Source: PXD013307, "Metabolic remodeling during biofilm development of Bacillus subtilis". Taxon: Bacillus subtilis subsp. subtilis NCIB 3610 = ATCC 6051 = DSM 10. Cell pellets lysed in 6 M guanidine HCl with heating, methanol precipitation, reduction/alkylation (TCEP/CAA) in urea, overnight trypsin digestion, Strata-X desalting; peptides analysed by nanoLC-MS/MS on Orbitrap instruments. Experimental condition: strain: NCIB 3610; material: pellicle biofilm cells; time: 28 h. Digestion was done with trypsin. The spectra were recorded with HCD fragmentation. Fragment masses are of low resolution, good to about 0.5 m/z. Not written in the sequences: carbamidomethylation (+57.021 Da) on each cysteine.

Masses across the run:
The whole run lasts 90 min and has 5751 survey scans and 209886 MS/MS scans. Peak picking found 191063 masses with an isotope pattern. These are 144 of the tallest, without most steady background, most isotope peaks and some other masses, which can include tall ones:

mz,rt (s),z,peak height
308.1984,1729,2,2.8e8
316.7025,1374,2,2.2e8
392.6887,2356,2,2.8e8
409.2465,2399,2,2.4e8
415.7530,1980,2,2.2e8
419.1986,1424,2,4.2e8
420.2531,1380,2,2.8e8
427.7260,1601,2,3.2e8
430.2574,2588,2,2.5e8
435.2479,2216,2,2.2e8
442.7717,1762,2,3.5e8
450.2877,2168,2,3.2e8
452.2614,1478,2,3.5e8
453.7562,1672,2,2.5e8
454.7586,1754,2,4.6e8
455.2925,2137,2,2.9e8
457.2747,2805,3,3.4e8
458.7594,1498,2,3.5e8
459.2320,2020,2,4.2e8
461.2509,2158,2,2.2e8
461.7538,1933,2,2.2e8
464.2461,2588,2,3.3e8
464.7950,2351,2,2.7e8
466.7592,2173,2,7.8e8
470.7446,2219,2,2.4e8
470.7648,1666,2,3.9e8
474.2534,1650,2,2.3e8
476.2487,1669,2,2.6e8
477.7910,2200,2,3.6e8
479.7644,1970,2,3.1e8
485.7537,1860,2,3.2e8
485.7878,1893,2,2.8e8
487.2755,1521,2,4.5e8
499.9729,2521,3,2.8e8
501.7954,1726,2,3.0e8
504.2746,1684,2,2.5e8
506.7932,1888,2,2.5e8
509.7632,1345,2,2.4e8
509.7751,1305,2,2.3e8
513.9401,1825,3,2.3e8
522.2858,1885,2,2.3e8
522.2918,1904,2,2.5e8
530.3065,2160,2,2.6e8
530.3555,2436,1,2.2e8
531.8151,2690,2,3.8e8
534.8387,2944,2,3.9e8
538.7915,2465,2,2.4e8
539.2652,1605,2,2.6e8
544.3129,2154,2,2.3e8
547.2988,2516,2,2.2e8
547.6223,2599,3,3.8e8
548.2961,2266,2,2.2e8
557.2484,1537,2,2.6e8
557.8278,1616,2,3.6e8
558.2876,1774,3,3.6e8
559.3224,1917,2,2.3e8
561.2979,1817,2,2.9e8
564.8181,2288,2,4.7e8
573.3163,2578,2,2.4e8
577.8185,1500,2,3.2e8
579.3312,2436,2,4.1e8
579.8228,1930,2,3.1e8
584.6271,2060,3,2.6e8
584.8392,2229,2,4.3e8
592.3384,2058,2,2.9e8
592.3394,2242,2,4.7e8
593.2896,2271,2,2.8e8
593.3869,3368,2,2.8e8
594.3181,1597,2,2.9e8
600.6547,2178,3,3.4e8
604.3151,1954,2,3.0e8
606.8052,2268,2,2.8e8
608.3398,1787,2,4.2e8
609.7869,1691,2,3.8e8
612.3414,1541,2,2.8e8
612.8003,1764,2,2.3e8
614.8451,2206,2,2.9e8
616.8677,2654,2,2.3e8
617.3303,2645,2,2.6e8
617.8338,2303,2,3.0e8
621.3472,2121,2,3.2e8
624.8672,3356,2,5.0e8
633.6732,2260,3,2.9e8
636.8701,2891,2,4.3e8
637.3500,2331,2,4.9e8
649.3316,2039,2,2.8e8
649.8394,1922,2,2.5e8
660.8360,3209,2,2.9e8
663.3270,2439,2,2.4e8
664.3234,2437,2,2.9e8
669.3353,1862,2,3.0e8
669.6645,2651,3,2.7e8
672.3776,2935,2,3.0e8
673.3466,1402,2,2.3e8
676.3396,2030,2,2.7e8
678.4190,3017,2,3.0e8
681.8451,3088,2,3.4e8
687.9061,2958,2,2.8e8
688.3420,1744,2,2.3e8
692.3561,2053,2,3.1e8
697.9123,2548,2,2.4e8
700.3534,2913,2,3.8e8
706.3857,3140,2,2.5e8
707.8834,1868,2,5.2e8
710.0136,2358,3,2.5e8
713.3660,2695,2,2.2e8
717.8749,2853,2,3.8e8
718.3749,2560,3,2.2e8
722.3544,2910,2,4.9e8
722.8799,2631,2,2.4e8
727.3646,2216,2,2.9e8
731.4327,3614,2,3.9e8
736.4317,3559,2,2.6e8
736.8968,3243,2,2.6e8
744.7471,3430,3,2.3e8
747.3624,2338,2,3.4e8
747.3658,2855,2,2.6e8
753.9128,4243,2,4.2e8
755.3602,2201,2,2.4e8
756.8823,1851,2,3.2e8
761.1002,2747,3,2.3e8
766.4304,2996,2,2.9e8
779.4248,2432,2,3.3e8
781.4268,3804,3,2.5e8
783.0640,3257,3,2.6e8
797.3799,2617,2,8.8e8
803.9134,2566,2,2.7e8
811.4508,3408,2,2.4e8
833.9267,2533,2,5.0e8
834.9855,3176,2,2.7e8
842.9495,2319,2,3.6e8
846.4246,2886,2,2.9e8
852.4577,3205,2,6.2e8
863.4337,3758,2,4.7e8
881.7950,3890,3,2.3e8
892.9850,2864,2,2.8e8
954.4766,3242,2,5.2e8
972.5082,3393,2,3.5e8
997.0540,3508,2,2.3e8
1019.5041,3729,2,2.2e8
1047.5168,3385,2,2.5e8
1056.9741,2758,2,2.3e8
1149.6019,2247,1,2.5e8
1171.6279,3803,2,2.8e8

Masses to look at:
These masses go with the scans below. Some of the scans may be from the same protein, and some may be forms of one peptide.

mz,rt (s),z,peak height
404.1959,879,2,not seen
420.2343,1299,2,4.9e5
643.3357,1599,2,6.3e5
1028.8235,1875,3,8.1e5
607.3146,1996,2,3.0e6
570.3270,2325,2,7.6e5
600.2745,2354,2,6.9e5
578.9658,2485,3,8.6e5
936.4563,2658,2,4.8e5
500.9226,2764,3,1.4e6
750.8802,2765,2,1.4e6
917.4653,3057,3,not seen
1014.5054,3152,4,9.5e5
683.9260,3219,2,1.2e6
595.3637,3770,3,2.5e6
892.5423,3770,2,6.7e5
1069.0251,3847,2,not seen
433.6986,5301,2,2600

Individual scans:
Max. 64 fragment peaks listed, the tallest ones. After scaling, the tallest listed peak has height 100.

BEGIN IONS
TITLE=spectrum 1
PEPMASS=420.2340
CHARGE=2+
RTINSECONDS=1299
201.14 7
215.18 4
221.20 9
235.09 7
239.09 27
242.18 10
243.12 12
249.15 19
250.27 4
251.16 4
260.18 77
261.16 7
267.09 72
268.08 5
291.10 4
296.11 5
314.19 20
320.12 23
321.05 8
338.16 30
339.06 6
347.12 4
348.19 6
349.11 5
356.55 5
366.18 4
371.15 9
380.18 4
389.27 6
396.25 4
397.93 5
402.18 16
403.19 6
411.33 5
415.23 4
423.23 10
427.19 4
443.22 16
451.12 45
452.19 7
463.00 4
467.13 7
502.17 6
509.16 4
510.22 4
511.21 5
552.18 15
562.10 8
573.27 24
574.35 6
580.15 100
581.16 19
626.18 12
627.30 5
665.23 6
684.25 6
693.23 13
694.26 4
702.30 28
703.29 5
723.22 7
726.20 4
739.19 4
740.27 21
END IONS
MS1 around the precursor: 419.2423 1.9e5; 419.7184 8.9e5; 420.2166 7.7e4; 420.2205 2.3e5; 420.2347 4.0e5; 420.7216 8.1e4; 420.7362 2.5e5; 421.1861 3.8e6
Sequence: HELAELK, probable, 95%
Protein: Uncharacterized protein (SC09_contig8orf00149, A0A0D1I6T4)
What each peak is:
239.09 a2+
242.18 y2-H2O+
243.12 y2-NH3+
249.15 b2-H2O+
260.18 y2+
267.09 b2+
371.15 y3-H2O+
380.18 b3+
389.27 y3+
443.22 y4-NH3+
451.12 b4+
452.19 b4+ isotope
552.18 a5+
562.10 b5-H2O+
573.27 y5+
574.35 y5+ isotope
580.15 b5+
581.16 b5+ isotope
693.23 b6+
694.26 b6+ isotope
702.30 y6+
703.29 y6+ isotope

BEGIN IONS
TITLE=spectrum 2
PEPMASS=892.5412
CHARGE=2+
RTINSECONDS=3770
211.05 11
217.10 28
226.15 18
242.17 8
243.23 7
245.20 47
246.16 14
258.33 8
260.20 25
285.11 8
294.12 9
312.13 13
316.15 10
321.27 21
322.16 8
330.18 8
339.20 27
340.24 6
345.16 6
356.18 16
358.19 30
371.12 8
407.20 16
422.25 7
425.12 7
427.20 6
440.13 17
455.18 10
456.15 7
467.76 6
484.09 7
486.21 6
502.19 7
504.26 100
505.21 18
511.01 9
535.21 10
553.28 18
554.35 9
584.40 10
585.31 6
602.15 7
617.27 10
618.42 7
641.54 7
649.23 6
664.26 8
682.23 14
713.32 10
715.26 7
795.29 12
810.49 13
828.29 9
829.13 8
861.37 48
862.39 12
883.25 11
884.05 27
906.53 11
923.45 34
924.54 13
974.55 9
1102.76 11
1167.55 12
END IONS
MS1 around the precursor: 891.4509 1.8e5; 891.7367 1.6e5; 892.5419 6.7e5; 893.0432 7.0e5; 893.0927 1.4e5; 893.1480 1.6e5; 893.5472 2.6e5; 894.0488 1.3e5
Sequence: KPITIEQLPFLPFIK, secure, 99%
Protein: Uncharacterized HTH-type transcriptional regulator YraN (yraN, O07906)
What each peak is:
226.15 b2+
242.17 y2-H2O+
260.20 y2+
321.27 b3-H2O+
339.20 b3+
407.20 y3+
422.25 b4-H2O+
440.13 b4+
486.21 y4-H2O+
504.26 y4+
505.21 y4+ isotope
535.21 b5-H2O+
553.28 b5+
584.40 b10++
617.27 y5+
664.26 b6-H2O+
682.23 b6+
810.49 b7+
861.37 y7+
862.39 y7+ isotope
906.53 b8-NH3+
923.45 b8+
924.54 b8+ isotope
974.55 y8+
1102.76 y9+
1167.55 b10+

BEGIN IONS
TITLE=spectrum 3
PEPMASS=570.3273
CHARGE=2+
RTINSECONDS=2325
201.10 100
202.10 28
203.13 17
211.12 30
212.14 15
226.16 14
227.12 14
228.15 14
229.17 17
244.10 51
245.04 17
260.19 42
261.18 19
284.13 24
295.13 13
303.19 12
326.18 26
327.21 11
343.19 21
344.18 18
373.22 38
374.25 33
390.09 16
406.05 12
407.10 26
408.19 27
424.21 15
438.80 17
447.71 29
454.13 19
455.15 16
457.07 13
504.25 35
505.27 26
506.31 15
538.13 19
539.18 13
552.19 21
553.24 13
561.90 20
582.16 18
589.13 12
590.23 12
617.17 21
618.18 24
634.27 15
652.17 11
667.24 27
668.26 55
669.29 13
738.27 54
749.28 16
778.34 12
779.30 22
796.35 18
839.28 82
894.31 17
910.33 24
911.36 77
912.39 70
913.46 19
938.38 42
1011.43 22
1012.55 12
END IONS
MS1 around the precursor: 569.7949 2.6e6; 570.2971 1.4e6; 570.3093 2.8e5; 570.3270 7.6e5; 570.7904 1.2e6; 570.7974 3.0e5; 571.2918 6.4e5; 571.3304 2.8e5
Sequence: unknown

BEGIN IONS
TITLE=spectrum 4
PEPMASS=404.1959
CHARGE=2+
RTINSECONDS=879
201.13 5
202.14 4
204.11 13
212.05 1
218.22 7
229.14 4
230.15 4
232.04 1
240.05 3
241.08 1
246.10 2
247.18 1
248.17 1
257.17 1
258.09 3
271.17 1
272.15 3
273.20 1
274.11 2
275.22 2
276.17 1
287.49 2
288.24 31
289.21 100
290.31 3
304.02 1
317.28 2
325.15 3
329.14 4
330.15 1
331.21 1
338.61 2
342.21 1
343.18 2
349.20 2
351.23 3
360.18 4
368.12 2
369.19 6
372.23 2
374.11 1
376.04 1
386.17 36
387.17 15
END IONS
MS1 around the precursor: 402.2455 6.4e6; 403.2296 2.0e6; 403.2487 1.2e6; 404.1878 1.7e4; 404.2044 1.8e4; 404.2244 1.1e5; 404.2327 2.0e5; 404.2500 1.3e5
Sequence: unassigned

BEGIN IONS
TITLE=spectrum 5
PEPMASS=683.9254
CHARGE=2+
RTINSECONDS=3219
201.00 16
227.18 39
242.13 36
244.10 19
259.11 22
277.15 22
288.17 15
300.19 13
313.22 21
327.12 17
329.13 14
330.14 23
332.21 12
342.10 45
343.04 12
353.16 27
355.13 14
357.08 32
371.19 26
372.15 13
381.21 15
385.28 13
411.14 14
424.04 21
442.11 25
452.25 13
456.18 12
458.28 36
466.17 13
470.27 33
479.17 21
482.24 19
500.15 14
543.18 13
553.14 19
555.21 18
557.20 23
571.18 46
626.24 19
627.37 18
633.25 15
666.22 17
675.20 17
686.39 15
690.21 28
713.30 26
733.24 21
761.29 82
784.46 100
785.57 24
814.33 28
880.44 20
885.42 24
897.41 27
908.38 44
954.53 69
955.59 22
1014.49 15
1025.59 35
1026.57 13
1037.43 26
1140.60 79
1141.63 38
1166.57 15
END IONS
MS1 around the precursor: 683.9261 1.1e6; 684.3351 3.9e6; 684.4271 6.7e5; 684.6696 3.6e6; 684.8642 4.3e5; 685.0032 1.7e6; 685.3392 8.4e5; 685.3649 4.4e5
Sequence: LLDAGIVQVGILR, secure, 99%
Protein: Uncharacterized HTH-type transcriptional regulator YraN (yraN, O07906)
What each peak is:
227.18 b2+
288.17 y2+
342.10 b3+
385.28 a4+
452.25 b5-H2O+
458.28 y4+
470.27 b5+
557.20 y5+
571.18 y11++
784.46 y7+
785.57 y7+ isotope
897.41 y8+
954.53 y9+
955.59 y9+ isotope
1025.59 y10+
1026.57 y10+ isotope
1140.60 y11+
1141.63 y11+ isotope

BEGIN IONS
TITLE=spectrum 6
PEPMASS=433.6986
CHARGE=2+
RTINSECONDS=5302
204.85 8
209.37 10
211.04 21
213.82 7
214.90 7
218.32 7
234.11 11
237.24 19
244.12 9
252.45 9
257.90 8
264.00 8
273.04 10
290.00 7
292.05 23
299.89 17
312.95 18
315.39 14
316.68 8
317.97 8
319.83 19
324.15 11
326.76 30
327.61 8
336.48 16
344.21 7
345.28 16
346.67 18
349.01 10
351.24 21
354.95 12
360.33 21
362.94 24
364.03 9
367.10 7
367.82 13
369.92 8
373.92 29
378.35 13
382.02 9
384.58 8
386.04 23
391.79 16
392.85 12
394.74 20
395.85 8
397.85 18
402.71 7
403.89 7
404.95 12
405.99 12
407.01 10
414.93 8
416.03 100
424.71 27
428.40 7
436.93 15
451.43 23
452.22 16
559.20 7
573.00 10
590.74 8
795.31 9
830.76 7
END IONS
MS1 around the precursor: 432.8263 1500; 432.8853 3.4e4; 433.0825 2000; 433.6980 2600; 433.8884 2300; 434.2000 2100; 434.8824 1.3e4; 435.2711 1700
Sequence: unknown

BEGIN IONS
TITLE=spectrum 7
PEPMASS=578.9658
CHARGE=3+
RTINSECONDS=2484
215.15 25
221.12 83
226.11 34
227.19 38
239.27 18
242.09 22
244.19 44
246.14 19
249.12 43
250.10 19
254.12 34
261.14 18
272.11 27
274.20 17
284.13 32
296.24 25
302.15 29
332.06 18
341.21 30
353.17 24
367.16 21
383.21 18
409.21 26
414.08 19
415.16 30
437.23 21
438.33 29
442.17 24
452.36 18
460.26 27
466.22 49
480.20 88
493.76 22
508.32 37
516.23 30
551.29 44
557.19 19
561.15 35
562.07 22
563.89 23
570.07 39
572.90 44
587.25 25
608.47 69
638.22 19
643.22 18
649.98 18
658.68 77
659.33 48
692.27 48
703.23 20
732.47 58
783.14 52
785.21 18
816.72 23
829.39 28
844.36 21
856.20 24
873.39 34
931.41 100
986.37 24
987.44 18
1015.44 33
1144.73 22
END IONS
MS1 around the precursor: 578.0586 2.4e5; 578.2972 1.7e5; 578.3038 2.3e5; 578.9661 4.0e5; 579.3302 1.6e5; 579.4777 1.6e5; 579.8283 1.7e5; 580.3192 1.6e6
Sequence: GITFTAEGEHLVAYAR, secure, 99%
Protein: Uncharacterized HTH-type transcriptional regulator YraN (yraN, O07906)
What each peak is:
244.19 a3+
246.14 y2+
254.12 b3-H2O+
272.11 b3+
409.21 y3+
415.16 y7++
480.20 y4+
508.32 y9++
561.15 y5-H2O+
563.89 y10-H2O++
608.47 y11++
658.68 y12++
692.27 y6+
732.47 y13++
783.14 y14++
829.39 y7+
1015.44 y9+

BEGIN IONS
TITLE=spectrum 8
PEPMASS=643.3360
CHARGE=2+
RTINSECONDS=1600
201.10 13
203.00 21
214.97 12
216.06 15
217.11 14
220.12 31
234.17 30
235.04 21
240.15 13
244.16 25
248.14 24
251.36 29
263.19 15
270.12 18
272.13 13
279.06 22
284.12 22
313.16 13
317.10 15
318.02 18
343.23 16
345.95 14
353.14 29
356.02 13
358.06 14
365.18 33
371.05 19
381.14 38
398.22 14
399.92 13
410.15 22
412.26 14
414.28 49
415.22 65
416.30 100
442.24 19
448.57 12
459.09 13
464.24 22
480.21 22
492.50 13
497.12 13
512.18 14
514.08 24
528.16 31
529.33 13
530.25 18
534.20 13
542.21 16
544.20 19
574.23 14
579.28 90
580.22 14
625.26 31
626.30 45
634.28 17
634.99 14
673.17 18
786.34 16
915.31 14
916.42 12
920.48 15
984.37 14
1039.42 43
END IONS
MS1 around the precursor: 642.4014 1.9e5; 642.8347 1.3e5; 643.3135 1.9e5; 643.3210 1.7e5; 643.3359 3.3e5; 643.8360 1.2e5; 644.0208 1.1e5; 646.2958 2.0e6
Sequence: no peptide assigned

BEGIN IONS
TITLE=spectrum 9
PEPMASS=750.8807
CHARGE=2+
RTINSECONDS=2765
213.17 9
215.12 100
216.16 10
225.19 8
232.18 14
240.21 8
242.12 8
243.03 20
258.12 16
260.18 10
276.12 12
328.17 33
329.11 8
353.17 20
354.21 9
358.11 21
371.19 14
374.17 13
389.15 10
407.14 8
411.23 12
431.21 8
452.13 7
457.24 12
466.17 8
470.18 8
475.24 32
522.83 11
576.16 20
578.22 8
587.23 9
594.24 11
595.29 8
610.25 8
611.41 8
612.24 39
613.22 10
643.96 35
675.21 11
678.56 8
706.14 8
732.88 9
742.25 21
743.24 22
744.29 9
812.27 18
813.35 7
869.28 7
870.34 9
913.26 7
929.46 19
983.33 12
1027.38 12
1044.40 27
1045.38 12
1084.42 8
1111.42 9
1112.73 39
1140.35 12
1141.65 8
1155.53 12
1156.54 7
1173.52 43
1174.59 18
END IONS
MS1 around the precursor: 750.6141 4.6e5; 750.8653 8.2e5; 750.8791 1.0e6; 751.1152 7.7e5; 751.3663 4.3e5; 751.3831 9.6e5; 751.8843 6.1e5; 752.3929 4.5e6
Sequence: TIIEDWMHTNLK, secure, 99%
Protein: Uncharacterized HTH-type transcriptional regulator YraN (yraN, O07906)
What each peak is:
215.12 b2+
242.12 y2-H2O+
260.18 y2+
328.17 b3+
374.17 y3+
457.24 b4+
475.24 y4+
522.83 y8++
578.22 y9-H2O++
587.23 y9++
612.24 y5+
613.22 y5+ isotope
643.96 y10++
743.24 y6+
744.29 y6+ isotope
929.46 y7+
1027.38 y8-NH3+
1044.40 y8+
1045.38 y8+ isotope
1173.52 y9+
1174.59 y9+ isotope

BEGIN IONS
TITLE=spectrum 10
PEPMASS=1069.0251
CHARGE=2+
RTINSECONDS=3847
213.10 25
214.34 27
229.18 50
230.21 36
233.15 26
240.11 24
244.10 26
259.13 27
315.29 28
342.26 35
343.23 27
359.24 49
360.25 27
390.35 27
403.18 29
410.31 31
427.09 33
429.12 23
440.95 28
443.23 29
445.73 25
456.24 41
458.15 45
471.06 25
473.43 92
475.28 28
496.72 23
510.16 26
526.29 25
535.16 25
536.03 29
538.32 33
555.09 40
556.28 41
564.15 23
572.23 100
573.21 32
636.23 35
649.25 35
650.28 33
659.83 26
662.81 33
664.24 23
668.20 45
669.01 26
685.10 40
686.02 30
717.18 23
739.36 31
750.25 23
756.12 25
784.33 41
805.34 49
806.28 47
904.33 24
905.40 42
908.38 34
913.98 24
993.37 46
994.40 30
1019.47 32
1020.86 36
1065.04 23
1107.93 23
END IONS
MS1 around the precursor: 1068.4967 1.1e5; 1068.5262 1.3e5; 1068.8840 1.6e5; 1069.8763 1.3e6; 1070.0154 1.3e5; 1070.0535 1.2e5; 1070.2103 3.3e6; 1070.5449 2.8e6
Sequence: none found

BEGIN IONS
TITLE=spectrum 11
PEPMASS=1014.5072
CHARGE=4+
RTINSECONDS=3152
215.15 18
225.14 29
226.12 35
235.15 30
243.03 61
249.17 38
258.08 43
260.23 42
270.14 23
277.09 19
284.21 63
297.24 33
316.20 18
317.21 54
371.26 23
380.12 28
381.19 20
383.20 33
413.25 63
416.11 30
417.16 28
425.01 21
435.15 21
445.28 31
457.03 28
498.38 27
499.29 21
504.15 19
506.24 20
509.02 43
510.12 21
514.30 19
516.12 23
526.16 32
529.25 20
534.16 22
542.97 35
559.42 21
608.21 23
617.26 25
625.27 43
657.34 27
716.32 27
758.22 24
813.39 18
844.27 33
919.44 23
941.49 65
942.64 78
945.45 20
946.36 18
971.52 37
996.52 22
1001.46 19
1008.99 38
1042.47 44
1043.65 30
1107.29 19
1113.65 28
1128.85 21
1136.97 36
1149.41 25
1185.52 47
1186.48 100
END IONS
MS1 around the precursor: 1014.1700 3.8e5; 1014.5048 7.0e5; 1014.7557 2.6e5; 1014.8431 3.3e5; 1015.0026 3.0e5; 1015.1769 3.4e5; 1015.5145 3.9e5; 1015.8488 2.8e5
Sequence: no confident match

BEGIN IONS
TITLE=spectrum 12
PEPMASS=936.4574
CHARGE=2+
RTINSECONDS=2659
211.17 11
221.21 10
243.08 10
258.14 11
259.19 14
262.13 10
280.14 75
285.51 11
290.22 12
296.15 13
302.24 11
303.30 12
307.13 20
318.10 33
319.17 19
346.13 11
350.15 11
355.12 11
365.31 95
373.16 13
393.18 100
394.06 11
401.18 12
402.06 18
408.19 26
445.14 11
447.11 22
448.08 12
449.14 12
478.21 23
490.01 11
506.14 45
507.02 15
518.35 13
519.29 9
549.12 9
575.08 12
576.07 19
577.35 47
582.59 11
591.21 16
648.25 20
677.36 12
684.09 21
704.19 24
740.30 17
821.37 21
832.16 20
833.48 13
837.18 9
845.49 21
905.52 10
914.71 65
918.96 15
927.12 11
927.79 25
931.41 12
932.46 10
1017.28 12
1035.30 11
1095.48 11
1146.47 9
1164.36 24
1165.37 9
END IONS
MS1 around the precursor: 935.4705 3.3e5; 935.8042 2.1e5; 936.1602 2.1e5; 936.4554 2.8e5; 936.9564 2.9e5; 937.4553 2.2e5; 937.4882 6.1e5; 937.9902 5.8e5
Sequence: [-17.0265]-QAPIIAMEVDRQETCK, secure, 99%
Protein: Uncharacterized HTH-type transcriptional regulator YraN (yraN, O07906)
What each peak is:
262.13 b3-H2O+
280.14 b3+
307.13 y2+
393.18 b4+
394.06 b4+ isotope
408.19 y3+
478.21 a5+
506.14 b5+
507.02 b5+ isotope
518.35 y8++
577.35 b6+
648.25 y5-NH3+ or y10++
740.30 y12++
821.37 y6+
845.49 y14++
1146.47 y9-H2O+

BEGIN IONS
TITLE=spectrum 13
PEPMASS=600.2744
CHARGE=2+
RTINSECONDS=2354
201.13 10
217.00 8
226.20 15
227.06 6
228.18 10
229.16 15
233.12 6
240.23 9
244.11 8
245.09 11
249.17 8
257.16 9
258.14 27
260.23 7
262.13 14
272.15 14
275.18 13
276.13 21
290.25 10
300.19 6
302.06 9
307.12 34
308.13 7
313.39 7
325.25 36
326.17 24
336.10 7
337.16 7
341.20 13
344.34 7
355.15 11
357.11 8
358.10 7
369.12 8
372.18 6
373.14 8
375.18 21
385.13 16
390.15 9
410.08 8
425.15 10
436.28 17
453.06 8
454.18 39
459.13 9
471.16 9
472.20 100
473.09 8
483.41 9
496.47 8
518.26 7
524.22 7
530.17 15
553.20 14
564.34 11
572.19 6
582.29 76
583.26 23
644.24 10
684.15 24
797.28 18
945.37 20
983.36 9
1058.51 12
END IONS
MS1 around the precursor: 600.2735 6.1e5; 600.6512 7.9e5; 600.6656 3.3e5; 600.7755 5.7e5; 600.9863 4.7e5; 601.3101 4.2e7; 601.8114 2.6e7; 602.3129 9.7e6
Sequence: DTWLMYDQK, probable, 90%
Protein: Uncharacterized HTH-type transcriptional regulator YraN (yraN, O07906)
What each peak is:
217.00 b2+
257.16 y2-H2O+
258.14 y2-NH3+
275.18 y2+
372.18 y3-H2O+
373.14 y3-NH3+
375.18 a3+
385.13 b3-H2O+
390.15 y3+
553.20 y4+
684.15 y5+
797.28 y6+
983.36 y7+

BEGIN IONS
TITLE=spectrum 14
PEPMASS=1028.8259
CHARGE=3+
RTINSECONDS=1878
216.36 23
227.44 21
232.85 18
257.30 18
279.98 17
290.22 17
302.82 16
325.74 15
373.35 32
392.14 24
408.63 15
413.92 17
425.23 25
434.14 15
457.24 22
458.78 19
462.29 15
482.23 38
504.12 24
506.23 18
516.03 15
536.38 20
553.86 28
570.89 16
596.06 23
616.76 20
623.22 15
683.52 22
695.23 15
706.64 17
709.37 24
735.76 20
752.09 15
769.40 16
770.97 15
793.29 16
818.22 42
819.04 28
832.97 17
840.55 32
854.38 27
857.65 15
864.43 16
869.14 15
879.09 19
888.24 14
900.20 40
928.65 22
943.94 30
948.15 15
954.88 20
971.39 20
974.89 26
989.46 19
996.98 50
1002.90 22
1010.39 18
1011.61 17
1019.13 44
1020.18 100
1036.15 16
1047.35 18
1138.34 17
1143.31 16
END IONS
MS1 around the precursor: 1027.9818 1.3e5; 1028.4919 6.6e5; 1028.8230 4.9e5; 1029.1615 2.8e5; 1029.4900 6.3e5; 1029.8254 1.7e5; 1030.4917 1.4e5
Sequence: not identified

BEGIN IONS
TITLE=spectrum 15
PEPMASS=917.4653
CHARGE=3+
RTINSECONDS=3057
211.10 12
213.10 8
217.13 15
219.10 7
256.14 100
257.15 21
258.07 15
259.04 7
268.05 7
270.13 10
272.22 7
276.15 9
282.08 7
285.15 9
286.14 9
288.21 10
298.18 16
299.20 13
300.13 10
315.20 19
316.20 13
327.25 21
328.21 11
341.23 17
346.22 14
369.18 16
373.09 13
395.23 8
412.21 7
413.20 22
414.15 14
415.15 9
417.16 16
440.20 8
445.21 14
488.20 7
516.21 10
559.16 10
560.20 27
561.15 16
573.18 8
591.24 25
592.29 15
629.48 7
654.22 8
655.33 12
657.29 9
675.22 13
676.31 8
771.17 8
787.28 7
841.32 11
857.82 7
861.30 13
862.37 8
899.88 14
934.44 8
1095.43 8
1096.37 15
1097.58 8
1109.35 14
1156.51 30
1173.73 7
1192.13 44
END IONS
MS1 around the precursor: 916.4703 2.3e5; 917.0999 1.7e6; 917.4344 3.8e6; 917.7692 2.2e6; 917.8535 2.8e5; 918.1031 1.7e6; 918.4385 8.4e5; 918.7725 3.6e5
Sequence: none found

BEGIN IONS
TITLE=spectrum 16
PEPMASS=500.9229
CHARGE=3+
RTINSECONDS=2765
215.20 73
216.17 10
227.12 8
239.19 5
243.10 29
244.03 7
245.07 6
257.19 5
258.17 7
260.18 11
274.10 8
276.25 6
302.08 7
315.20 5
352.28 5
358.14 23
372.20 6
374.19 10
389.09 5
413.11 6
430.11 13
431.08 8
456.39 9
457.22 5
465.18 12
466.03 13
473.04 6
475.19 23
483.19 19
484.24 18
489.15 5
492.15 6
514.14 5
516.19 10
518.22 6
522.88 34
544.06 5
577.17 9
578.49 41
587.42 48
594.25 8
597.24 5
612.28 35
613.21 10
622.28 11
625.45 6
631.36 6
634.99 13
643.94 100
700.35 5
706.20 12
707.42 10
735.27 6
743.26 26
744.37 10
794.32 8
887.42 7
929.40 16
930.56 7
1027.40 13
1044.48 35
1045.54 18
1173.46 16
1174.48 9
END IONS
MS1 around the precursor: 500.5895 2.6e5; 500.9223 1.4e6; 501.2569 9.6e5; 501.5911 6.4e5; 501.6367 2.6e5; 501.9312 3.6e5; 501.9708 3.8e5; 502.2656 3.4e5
The same neutral mass as scan 9, in a different charge state and at about the same time. The peaks in common include that scan's y5+, y6+, y7+, y8+, y8++, y9+, y9++ and y10++.
Sequence: TIIEDWMHTNLK, secure, 99%
Protein: Uncharacterized HTH-type transcriptional regulator YraN (yraN, O07906)
What each peak is:
215.20 b2+
243.10 y2-NH3+
260.18 y2+
372.20 y6++
374.19 y3+
456.39 y7-H2O++
465.18 y7++
475.19 y4+
522.88 y8++
587.42 y9++
594.25 y5-H2O+
612.28 y5+
613.21 y5+ isotope
634.99 y10-H2O++
643.94 y10++
700.35 y11++
743.26 y6+
744.37 y6+ isotope
929.40 y7+
930.56 y7+ isotope
1027.40 y8-NH3+
1044.48 y8+
1045.54 y8+ isotope
1173.46 y9+
1174.48 y9+ isotope

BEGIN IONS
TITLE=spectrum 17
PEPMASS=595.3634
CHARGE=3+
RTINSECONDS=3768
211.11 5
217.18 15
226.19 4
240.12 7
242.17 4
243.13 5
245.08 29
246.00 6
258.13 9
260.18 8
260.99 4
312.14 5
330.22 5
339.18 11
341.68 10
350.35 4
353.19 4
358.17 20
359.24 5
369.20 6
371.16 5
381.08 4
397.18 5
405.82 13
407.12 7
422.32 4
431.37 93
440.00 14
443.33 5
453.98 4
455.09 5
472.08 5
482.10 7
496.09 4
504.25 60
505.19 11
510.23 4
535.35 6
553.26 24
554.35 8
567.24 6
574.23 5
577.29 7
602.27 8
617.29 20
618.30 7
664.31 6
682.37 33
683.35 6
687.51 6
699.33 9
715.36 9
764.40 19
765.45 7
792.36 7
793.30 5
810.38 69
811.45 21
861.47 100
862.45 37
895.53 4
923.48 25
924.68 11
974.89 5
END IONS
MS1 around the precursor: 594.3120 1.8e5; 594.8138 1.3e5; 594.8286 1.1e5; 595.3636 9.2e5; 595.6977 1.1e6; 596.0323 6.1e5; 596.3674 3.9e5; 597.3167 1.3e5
The same neutral mass as scan 2, at another charge and at about the same time. Shared peaks include that scan's b6+, b7+, b8+, y2+, y3+, y4+, y5+ and y7+.
Sequence: KPITIEQLPFLPFIK, secure, 99%
Protein: Uncharacterized HTH-type transcriptional regulator YraN (yraN, O07906)
What each peak is:
226.19 b2+
242.17 y2-H2O+
243.13 y2-NH3+
260.18 y2+
339.18 b3+
341.68 b6++
405.82 b7++
407.12 y3+
431.37 y7++
504.25 y4+
505.19 y4+ isotope
535.35 b5-H2O+
553.26 b5+
554.35 b5+ isotope
617.29 y5+
618.30 y5+ isotope
682.37 b6+
683.35 b6+ isotope
764.40 y6+
765.45 y6+ isotope
792.36 b7-H2O+
810.38 b7+
811.45 b7+ isotope
861.47 y7+
862.45 y7+ isotope
923.48 b8+
924.68 b8+ isotope

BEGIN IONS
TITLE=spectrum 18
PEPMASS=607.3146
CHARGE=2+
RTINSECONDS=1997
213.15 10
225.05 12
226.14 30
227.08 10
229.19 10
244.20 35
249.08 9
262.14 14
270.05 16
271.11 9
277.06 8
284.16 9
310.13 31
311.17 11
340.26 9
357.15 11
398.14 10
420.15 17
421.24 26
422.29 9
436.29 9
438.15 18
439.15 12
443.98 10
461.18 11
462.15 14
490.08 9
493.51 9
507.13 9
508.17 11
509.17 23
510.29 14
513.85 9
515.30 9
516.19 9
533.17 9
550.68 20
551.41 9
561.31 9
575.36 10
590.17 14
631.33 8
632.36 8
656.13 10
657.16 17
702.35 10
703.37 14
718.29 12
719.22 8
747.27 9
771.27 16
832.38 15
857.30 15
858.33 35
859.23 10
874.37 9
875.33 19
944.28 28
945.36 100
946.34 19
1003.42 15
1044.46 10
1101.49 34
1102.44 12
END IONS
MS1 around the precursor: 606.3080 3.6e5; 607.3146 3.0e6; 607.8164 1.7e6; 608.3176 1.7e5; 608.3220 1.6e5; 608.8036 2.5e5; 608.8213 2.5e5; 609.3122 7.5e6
Sequence: LGVSSNFAQYK, secure, 99%
Protein: Uncharacterized HTH-type transcriptional regulator YraN (yraN, O07906)
What each peak is:
270.05 b3+
310.13 y2+
357.15 b4+
420.15 y3-H2O+
438.15 y3+
509.17 y4+
550.68 y10++
656.13 y5+
857.30 y7+
944.28 y8+

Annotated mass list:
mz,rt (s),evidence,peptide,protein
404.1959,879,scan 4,unknown,-
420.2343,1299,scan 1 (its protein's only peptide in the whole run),HELAELK,Uncharacterized protein (A0A0D1I6T4) (rests on one peptide)
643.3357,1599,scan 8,unknown,-
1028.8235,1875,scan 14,unknown,-
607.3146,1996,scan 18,LGVSSNFAQYK,yraN
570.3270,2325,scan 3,unknown,-
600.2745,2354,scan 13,DTWLMYDQK,yraN
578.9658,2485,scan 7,GITFTAEGEHLVAYAR,yraN
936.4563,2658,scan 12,[-17.0265]-QAPIIAMEVDRQETCK,yraN
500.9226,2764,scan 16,TIIEDWMHTNLK,yraN
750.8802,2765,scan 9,TIIEDWMHTNLK,yraN
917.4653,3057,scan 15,unknown,-
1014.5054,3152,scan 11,unknown,-
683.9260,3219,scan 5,LLDAGIVQVGILR,yraN
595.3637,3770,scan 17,KPITIEQLPFLPFIK,yraN
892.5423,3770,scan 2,KPITIEQLPFLPFIK,yraN
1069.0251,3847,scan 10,unknown,-
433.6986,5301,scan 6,unknown,-

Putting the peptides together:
- Scans 2, 5, 7, 9, 12, 13, 16, 17 and 18: 7 peptides of Uncharacterized HTH-type transcriptional regulator YraN (yraN, O07906). These scans cover residues 54-69, 95-105, 135-147, 170-184, 193-220 and 259-267 of its 289 residues.